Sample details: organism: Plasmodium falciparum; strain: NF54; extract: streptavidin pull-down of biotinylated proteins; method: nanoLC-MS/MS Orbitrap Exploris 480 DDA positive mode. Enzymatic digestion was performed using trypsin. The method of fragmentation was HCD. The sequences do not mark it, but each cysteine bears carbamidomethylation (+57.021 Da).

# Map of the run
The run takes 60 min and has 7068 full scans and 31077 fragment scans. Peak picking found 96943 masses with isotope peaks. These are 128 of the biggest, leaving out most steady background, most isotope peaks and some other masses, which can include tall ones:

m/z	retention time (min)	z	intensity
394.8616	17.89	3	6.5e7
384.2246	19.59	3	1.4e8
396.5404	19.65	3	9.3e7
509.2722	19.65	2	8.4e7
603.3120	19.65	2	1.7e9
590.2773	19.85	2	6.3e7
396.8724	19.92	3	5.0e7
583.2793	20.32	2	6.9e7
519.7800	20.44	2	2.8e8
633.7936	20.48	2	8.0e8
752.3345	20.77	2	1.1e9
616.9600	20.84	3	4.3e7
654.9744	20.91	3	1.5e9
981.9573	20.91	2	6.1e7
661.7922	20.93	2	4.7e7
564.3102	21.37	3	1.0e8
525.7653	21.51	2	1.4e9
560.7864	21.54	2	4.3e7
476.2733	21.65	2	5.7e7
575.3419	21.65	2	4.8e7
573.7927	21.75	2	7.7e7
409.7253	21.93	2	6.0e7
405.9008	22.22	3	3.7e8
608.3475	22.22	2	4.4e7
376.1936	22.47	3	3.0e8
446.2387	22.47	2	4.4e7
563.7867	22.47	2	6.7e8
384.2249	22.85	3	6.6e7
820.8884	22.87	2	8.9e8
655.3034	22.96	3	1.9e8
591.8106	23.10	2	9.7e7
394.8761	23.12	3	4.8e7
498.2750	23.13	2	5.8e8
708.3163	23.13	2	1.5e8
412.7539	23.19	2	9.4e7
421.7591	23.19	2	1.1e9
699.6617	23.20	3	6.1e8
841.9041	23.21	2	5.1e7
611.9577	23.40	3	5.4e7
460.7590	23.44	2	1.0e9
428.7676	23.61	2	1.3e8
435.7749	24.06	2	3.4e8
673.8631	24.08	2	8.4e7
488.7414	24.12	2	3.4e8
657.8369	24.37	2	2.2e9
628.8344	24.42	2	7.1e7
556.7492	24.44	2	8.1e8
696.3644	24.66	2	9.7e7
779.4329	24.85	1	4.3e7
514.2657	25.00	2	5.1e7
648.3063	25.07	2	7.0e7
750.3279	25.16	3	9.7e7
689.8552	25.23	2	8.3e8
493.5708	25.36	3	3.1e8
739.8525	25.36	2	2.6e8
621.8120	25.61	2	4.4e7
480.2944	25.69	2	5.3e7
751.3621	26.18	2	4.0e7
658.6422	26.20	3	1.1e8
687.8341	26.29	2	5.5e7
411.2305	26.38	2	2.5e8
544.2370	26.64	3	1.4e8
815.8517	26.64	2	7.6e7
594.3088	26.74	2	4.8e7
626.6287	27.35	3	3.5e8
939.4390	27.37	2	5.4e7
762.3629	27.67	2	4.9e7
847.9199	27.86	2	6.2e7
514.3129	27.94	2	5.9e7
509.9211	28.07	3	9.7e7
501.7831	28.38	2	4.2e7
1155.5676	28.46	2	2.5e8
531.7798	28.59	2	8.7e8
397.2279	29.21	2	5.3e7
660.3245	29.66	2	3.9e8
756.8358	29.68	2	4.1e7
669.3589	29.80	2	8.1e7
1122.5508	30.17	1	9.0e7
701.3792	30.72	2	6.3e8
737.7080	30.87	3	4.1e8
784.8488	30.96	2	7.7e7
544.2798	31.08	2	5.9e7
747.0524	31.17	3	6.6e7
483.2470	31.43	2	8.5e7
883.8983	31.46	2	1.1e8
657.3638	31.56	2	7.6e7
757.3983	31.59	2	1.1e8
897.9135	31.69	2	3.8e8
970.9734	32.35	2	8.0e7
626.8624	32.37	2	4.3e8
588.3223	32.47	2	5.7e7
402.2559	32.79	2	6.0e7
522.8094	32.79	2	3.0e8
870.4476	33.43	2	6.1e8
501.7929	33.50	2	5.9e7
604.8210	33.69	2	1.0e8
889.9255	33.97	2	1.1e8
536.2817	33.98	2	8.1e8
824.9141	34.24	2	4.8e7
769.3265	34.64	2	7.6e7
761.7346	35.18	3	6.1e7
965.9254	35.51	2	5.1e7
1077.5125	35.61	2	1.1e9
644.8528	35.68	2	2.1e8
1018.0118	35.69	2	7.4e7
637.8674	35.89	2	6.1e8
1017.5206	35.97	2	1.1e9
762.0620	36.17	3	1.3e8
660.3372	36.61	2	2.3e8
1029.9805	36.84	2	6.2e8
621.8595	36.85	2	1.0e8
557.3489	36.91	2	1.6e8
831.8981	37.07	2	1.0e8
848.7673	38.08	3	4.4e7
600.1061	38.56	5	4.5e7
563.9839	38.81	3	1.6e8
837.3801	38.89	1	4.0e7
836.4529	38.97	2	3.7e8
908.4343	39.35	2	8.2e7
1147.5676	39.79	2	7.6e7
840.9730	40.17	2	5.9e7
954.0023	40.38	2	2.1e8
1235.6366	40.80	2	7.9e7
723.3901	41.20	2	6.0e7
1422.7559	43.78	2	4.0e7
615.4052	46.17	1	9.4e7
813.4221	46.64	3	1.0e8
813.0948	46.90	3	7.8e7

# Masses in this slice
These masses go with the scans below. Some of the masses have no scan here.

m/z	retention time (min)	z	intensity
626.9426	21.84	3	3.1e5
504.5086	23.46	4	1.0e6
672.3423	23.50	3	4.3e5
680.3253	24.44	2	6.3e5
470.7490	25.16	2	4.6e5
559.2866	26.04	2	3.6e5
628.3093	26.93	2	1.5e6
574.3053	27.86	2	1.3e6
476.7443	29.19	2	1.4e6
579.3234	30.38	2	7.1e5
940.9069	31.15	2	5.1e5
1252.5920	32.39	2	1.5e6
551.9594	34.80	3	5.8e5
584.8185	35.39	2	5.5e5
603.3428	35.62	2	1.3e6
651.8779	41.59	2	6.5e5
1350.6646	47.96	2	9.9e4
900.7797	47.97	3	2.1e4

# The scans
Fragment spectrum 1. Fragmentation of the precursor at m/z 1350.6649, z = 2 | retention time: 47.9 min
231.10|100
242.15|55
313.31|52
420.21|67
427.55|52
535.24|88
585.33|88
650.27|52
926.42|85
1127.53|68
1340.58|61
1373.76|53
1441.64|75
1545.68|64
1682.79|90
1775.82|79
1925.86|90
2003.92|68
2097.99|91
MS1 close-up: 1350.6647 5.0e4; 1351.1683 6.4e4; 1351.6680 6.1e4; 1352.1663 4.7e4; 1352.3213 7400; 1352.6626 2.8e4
Candidate: TELQLIDITEDGFVSLLYDN[+0.9840]GDTK (confidence 90%)
Fragment ions: 231.10 is b2, 242.15 is internal LQ, 420.21 is y4, 535.24 is y5, 585.33 is b5, 650.27 is y6, 926.42 is y8, 2097.99 is y19-H2O

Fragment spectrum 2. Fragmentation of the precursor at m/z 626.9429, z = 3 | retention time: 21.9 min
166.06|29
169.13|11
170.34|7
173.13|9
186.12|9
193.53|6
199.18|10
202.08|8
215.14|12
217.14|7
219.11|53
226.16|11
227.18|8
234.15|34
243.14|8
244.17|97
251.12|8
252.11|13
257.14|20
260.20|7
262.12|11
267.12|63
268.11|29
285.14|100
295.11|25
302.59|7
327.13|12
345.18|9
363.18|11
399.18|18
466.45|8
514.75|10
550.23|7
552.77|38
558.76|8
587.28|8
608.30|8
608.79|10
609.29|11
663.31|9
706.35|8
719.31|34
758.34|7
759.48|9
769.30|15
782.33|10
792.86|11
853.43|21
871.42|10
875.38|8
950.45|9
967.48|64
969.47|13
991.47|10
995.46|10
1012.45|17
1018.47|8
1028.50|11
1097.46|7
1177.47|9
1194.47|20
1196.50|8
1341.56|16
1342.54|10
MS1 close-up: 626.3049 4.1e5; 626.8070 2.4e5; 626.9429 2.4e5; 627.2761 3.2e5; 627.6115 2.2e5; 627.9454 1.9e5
Candidate: YMFPDNVHSNNSGGDPK (confidence 90%)
Fragment ions: 202.08 is internal SGG, 226.16 is y2-H2O, 244.17 is y2, 267.12 is a2, 295.11 is b2, 327.13 is internal PDN, 792.86 is y15^2, 875.38 is y9, 1012.45 is y10

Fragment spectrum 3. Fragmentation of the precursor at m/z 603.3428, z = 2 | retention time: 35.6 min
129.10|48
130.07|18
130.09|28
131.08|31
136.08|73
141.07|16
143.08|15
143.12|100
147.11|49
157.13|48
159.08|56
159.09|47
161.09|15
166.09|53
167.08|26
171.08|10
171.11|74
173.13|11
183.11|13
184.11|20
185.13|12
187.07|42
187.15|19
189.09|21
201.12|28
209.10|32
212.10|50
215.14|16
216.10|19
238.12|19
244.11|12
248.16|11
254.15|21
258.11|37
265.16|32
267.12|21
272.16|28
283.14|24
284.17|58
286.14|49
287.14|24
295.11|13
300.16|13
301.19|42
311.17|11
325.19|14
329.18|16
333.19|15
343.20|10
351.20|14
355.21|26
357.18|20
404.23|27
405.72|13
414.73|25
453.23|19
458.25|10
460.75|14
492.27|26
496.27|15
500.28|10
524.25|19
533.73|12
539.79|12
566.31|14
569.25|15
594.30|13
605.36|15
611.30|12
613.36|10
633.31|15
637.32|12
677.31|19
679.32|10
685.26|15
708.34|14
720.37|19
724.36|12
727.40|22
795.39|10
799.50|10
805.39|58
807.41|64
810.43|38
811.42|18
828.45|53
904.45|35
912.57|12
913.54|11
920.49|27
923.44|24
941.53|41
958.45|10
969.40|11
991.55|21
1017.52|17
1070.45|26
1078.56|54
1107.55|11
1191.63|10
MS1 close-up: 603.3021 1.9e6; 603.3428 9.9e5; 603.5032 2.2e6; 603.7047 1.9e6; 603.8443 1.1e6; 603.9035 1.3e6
Candidate: KIEEINTLVF (confidence 90%)
Fragment ions: 166.09 is y1, 265.16 is y2, 405.72 is b7-H2O^2, 414.73 is b7^2, 500.28 is b4, 613.36 is b5, 727.40 is b6, 810.43 is b7-H2O, 811.42 is b7-NH3, 828.45 is b7, 913.54 is a8, 941.53 is b8

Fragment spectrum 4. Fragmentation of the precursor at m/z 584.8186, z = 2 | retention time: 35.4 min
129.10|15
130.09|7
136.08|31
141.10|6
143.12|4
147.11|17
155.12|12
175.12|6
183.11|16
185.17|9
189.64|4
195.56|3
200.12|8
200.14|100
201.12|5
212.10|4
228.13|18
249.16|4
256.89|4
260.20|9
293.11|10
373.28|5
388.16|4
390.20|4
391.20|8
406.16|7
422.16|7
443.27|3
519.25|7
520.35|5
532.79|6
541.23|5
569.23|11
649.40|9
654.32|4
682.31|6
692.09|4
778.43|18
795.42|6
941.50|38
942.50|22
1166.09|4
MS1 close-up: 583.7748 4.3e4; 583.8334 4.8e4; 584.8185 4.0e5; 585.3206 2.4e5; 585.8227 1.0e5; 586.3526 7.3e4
Candidate: NLYEEFLIK (confidence 99%)
Fragment ions: 129.10 is y1-H2O, 130.09 is y1-NH3, 136.08 is imm(Y), 147.11 is y1, 200.14 is a2, 228.13 is b2, 260.20 is y2, 293.11 is internal YE, 373.28 is y3, 390.20 is internal EFL, 391.20 is b3, 406.16 is internal EEF, 422.16 is internal YEE, 519.25 is internal EEFL, 520.35 is y4, 569.23 is internal YEEF, 649.40 is y5, 778.43 is y6, 941.50 is y7

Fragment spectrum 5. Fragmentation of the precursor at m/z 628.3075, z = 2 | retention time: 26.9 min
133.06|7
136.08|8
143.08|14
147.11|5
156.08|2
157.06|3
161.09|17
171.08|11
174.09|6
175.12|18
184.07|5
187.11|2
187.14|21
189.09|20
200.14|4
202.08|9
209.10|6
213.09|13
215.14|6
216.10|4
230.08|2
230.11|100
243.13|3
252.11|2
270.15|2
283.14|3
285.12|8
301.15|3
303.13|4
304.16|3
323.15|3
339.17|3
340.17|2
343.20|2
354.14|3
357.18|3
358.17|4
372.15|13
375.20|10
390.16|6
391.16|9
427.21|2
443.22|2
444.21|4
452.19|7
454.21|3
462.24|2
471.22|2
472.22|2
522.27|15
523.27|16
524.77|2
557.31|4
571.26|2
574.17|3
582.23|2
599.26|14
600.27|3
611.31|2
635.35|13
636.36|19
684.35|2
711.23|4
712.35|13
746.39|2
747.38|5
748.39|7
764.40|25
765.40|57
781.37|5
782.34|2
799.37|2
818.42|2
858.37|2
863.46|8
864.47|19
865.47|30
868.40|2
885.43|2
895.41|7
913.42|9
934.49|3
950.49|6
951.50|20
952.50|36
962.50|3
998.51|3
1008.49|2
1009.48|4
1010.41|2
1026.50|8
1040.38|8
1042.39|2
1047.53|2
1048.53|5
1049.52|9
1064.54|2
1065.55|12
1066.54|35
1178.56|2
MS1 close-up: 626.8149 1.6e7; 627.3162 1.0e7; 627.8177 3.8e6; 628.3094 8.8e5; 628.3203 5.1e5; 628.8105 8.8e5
Candidate: AHNEFISNLPN (confidence 99%)
Fragment ions: 133.06 is y1, 209.10 is b2, 213.09 is y2-NH3, 230.11 is y2, 323.15 is b3, 343.20 is y3, 391.16 is internal NEF, 452.19 is b4, 571.26 is a5, 582.23 is b5-NH3, 599.26 is b5, 684.35 is a6, 712.35 is b6, 781.37 is b7-H2O, 782.34 is b7-NH3, 799.37 is b7, 885.43 is a8, 895.41 is b8-H2O, 913.42 is b8, 998.51 is a9, 1008.49 is b9-H2O, 1009.48 is b9-NH3, 1026.50 is b9

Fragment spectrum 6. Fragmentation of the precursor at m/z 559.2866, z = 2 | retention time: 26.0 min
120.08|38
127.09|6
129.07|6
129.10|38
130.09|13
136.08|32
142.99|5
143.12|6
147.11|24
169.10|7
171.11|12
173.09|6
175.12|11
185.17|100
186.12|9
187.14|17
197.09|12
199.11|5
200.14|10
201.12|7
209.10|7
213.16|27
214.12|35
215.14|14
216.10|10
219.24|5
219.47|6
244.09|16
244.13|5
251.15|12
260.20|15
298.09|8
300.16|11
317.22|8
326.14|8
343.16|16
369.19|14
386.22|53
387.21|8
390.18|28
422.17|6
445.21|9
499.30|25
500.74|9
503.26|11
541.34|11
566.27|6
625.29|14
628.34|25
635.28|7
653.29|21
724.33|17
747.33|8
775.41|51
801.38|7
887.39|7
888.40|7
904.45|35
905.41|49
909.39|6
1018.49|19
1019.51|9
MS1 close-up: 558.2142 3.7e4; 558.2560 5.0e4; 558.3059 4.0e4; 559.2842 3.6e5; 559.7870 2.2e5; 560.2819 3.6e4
Candidate: VNEFEIPGGR (confidence 99%)
Fragment ions: 120.08 is imm(F), 175.12 is y1, 186.12 is a2, 197.09 is b2-NH3, 214.12 is b2, 326.14 is b3-NH3, 343.16 is b3, 369.19 is y4-NH3, 386.22 is y4, 499.30 is y5, 500.74 is y9-H2O^2, 628.34 is y6, 775.41 is y7, 904.45 is y8, 1018.49 is y9

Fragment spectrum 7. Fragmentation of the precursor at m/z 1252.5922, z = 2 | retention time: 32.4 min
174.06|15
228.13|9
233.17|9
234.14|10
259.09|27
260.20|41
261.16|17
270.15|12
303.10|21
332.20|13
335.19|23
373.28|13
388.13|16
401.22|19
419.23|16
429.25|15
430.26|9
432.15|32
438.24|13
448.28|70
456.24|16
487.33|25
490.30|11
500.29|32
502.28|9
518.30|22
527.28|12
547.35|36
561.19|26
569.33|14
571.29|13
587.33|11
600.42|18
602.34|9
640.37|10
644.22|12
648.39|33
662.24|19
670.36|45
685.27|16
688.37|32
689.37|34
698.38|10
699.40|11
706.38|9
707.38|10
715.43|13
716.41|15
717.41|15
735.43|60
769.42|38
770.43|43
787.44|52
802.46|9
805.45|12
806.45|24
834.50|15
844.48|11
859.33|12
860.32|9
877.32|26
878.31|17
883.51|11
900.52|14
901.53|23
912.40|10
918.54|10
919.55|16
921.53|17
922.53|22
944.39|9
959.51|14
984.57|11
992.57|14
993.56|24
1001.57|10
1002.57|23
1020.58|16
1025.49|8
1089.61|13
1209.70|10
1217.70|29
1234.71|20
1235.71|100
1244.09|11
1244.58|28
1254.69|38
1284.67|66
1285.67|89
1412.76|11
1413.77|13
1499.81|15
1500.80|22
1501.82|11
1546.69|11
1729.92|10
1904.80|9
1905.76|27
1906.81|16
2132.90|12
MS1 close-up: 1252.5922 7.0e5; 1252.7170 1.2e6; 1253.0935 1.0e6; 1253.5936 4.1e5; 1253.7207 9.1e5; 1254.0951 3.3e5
Candidate: [+42.0106]-MEEETNTQSKPLDDEDINILK (confidence 99%)
Fragment ions: 174.06 is b1, 260.20 is y2, 303.10 is b2, 373.28 is y3, 388.13 is internal EEE, 432.15 is b3, 456.24 is internal DINI, 487.33 is y4, 561.19 is b4, 600.42 is y5, 644.22 is b5-H2O, 662.24 is b5, 685.27 is internal PLDDED, 698.38 is y12-NH3^2, 715.43 is y6, 844.48 is y7, 859.33 is b7-H2O, 877.32 is b7, 944.39 is b16-NH3^2, 959.51 is y8, 1244.09 is prec-NH3^2, 1284.67 is y11, 1285.67 is y11+i, 1412.76 is y12, 1413.77 is y12+i, 1499.81 is y13, 1904.80 is b16

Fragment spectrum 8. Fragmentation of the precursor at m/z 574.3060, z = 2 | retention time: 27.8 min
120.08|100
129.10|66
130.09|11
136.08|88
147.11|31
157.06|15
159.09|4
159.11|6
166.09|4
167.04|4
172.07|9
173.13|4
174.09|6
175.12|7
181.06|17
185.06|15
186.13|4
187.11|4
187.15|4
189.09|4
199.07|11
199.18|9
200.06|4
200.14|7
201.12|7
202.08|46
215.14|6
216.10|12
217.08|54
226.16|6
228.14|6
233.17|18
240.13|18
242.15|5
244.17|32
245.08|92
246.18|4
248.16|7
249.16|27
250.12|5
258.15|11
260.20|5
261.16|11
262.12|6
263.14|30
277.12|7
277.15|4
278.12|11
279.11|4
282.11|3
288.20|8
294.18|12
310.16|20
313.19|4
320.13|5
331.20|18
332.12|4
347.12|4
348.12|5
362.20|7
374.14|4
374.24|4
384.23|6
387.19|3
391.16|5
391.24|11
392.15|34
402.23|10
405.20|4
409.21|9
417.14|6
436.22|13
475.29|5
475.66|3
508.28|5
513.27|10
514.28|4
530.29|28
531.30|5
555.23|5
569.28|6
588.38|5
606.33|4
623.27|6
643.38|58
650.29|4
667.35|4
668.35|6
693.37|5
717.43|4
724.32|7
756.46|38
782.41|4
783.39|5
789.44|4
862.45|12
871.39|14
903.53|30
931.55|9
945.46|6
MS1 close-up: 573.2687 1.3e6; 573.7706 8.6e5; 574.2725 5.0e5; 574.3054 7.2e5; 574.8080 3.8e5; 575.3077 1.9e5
Candidate: DEFLIQASPK (confidence 99%)
Fragment ions: 120.08 is imm(F), 129.10 is y1-H2O, 130.09 is y1-NH3, 147.11 is y1, 217.08 is a2, 226.16 is y2-H2O, 233.17 is internal FL-CO, 242.15 is internal IQ, 244.17 is y2, 245.08 is b2, 261.16 is internal FL, 277.12 is internal EF, 331.20 is y3, 374.14 is b3-H2O, 384.23 is y4-H2O, 392.15 is b3, 402.23 is y4, 508.28 is y9-NH3^2, 513.27 is y5-NH3, 530.29 is y5, 643.38 is y6, 756.46 is y7, 903.53 is y8

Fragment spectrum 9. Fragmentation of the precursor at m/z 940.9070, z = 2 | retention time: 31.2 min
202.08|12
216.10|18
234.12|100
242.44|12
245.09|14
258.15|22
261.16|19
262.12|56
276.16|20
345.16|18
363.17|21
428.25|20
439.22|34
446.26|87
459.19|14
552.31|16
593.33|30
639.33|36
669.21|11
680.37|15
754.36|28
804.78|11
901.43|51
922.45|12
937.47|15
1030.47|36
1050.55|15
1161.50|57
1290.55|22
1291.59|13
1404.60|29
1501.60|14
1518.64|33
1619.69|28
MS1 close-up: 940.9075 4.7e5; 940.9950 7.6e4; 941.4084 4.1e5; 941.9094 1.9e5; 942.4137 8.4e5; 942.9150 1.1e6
Candidate: NFTNNEMEFDSLYEK (confidence 99%)
Fragment ions: 216.10 is internal TN, 234.12 is a2, 245.09 is b2-NH3, 258.15 is y2-H2O, 262.12 is b2, 276.16 is y2, 345.16 is b3-H2O, 363.17 is b3, 439.22 is y3, 552.31 is y4, 639.33 is y5, 754.36 is y6, 901.43 is y7, 1030.47 is y8, 1161.50 is y9, 1290.55 is y10, 1404.60 is y11, 1501.60 is y12-NH3, 1518.64 is y12, 1619.69 is y13

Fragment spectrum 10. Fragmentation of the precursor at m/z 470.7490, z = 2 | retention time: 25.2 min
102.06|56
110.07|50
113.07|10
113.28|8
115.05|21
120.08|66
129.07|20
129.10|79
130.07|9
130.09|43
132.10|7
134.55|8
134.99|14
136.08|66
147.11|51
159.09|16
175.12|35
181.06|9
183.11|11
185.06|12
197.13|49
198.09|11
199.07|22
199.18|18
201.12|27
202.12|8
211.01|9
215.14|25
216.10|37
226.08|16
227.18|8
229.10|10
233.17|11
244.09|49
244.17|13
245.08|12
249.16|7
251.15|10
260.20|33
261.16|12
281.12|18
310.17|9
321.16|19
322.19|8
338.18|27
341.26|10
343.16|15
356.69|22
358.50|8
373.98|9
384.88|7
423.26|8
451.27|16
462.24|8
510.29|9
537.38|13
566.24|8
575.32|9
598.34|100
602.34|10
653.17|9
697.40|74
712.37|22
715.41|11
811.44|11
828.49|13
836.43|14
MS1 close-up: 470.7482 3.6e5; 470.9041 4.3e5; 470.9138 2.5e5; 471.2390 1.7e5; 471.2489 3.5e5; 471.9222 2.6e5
Candidate: NEVFIYR (confidence 99%)
Fragment ions: 102.06 is imm(E), 120.08 is imm(F), 136.08 is imm(Y), 175.12 is y1, 216.10 is a2, 226.08 is b2-H2O, 244.09 is b2, 321.16 is y2-NH3, 338.18 is y2, 343.16 is b3, 451.27 is y3, 462.24 is prec-NH3^2, 598.34 is y4, 697.40 is y5

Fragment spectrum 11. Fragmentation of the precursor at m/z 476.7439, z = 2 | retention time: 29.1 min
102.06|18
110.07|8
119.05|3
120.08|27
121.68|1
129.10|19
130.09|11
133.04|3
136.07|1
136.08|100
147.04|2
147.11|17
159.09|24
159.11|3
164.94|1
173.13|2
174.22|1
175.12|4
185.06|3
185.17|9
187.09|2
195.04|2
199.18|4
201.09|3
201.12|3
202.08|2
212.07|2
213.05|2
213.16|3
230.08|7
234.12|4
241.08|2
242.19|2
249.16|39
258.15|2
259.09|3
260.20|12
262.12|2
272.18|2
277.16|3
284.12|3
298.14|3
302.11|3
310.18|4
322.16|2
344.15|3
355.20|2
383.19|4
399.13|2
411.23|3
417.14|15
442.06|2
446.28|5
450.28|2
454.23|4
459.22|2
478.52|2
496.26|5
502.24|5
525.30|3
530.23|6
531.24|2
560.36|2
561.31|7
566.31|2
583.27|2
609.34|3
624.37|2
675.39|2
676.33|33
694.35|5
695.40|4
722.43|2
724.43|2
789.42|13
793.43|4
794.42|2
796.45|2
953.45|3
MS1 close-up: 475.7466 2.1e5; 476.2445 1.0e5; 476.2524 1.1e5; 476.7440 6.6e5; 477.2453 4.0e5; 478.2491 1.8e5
Candidate: YIDDWIK (confidence 99%)
Fragment ions: 129.10 is y1-H2O, 130.09 is y1-NH3, 136.08 is imm(Y), 147.11 is y1, 159.09 is imm(W), 242.19 is y2-H2O, 249.16 is a2, 260.20 is y2, 277.16 is b2, 302.11 is internal DW, 344.15 is internal IDD, 417.14 is internal DDW, 446.28 is y3, 530.23 is internal IDDW, 561.31 is y4, 676.33 is y5, 789.42 is y6

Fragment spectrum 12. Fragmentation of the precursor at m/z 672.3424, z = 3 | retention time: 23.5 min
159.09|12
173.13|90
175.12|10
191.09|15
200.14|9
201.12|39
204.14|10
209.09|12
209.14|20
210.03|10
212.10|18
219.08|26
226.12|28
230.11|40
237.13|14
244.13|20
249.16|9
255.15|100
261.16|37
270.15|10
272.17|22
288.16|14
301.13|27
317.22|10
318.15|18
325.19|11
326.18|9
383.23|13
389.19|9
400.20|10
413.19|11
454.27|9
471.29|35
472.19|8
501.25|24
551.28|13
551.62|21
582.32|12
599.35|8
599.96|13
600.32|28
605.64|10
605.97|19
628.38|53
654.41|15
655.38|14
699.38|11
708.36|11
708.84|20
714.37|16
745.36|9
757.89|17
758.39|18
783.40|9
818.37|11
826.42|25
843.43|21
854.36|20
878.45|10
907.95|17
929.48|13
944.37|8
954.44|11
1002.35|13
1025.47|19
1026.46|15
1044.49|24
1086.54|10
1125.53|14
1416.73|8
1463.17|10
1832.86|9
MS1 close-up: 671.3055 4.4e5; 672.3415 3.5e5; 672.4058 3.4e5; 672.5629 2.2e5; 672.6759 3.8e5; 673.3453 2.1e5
Candidate: SLYHVSLEDKEDQPLNK (confidence 99%)
Fragment ions: 173.13 is a2, 201.12 is b2, 244.13 is y2-NH3, 261.16 is y2, 325.19 is internal PLN, 400.20 is internal YHV, 454.27 is y4-NH3, 471.29 is y4, 501.25 is b4, 551.28 is y14^3, 551.62 is y14^3+i, 582.32 is y5-NH3, 599.35 is y5, 600.32 is b5, 708.36 is y12^2, 708.84 is b12^2, 714.37 is y6, 757.89 is y13^2, 758.39 is y13^2+i, 826.42 is y14^2, 843.43 is y7, 907.95 is y15^2, 929.48 is b8, 1044.49 is b9, 1086.54 is y9

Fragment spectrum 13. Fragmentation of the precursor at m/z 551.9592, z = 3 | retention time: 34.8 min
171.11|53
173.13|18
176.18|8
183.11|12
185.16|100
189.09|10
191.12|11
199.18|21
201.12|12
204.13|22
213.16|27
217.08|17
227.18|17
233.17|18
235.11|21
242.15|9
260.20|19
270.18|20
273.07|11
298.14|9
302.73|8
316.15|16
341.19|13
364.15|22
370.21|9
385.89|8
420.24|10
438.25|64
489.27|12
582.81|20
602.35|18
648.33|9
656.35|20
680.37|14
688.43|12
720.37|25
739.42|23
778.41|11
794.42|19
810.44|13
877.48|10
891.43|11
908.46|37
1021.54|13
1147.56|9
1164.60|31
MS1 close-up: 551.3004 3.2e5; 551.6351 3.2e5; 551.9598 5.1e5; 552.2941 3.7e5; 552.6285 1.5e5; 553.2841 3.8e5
Candidate: GIVTDFLNNELPHGK (confidence 99%)
Fragment ions: 171.11 is b2, 204.13 is y2, 270.18 is b3, 298.14 is internal VTD-H2O, 316.15 is internal VTD, 341.19 is y3, 364.15 is internal TDF, 420.24 is y4-H2O, 438.25 is y4, 680.37 is y6, 794.42 is y7, 891.43 is y8-NH3, 908.46 is y8, 1021.54 is y9

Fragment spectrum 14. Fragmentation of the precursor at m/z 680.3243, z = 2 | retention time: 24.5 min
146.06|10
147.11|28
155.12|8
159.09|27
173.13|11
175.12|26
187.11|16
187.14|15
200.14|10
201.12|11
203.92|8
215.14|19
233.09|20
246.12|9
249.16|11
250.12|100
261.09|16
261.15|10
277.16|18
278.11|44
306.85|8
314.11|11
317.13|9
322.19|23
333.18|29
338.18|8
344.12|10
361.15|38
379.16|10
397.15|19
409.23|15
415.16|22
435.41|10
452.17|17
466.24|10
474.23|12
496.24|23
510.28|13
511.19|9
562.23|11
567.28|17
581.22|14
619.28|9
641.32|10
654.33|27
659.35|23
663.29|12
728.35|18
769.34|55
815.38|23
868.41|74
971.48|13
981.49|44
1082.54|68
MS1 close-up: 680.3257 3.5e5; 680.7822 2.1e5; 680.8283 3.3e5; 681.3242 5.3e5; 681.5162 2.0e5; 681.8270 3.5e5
Candidate: NYTLVSDAYGEK (confidence 99%)
Fragment ions: 147.11 is y1, 187.11 is internal VS, 187.14 is internal TL-CO, 215.14 is internal TL, 250.12 is a2, 261.09 is b2-NH3, 278.11 is b2, 333.18 is y3, 361.15 is b3-H2O, 379.16 is b3, 474.23 is b4-H2O, 496.24 is y4, 567.28 is y5, 769.34 is y7, 868.41 is y8, 981.49 is y9, 1082.54 is y10

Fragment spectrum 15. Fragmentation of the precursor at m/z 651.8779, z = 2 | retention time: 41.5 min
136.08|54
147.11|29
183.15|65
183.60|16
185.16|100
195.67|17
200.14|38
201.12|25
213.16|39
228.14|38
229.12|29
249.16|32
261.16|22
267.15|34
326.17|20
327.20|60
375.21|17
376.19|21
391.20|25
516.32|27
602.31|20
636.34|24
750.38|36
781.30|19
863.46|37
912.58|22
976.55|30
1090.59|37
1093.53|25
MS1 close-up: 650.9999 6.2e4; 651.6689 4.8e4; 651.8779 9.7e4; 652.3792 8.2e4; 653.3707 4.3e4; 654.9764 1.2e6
Candidate: VINIINFLDNK (confidence 99%)
Fragment ions: 147.11 is y1, 185.16 is a2, 200.14 is internal IN-CO, 201.12 is internal LD-CO, 213.16 is b2, 228.14 is internal IN, 229.12 is internal LD, 261.16 is y2, 327.20 is b3, 375.21 is internal INF, 376.19 is y3, 636.34 is y5, 750.38 is y6, 863.46 is y7, 976.55 is y8, 1090.59 is y9

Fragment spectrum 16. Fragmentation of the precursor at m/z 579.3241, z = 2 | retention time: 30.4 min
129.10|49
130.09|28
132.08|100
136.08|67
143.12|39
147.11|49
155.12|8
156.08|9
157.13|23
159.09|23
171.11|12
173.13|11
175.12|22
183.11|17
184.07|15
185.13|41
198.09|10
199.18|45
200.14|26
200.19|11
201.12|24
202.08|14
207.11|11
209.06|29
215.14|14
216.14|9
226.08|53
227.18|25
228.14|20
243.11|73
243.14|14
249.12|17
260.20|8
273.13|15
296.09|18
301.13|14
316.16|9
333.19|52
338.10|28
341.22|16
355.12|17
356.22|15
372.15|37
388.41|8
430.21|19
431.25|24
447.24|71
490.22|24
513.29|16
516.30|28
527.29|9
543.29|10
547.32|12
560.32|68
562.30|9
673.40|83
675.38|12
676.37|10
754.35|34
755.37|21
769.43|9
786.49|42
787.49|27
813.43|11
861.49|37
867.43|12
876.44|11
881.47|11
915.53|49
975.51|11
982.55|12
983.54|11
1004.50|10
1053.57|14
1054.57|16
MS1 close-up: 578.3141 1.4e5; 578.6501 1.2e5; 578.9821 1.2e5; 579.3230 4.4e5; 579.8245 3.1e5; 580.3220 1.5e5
Candidate: NQEIIINWK (confidence 99%)
Fragment ions: 129.10 is y1-H2O, 130.09 is y1-NH3, 147.11 is y1, 159.09 is imm(W), 226.08 is b2-NH3, 243.11 is b2, 333.19 is y2, 341.22 is internal IIN, 355.12 is b3-NH3, 356.22 is internal EII, 372.15 is b3, 430.21 is y3-NH3, 447.24 is y3, 513.29 is y8-H2O^2, 543.29 is y4-NH3, 560.32 is y4, 673.40 is y5, 786.49 is y6, 915.53 is y7

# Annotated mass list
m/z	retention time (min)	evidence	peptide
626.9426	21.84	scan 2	YMFPDNVHSNNSGGDPK
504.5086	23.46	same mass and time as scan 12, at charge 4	SLYHVSLEDKEDQPLNK
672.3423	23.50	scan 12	SLYHVSLEDKEDQPLNK
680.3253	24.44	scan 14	NYTLVSDAYGEK
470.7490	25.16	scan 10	NEVFIYR
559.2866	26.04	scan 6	VNEFEIPGGR
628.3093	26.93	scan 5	AHNEFISNLPN
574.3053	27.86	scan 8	DEFLIQASPK
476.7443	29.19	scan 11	YIDDWIK
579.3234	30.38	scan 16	NQEIIINWK
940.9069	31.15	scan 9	NFTNNEMEFDSLYEK
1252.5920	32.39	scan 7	[+42.0106]-MEEETNTQSKPLDDEDINILK
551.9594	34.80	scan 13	GIVTDFLNNELPHGK
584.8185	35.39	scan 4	NLYEEFLIK
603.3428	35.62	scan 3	KIEEINTLVF
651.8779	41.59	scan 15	VINIINFLDNK
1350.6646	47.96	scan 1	TELQLIDITEDGFVSLLYDN[+0.9840]GDTK
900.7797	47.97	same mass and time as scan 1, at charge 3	TELQLIDITEDGFVSLLYDN[+0.9840]GDTK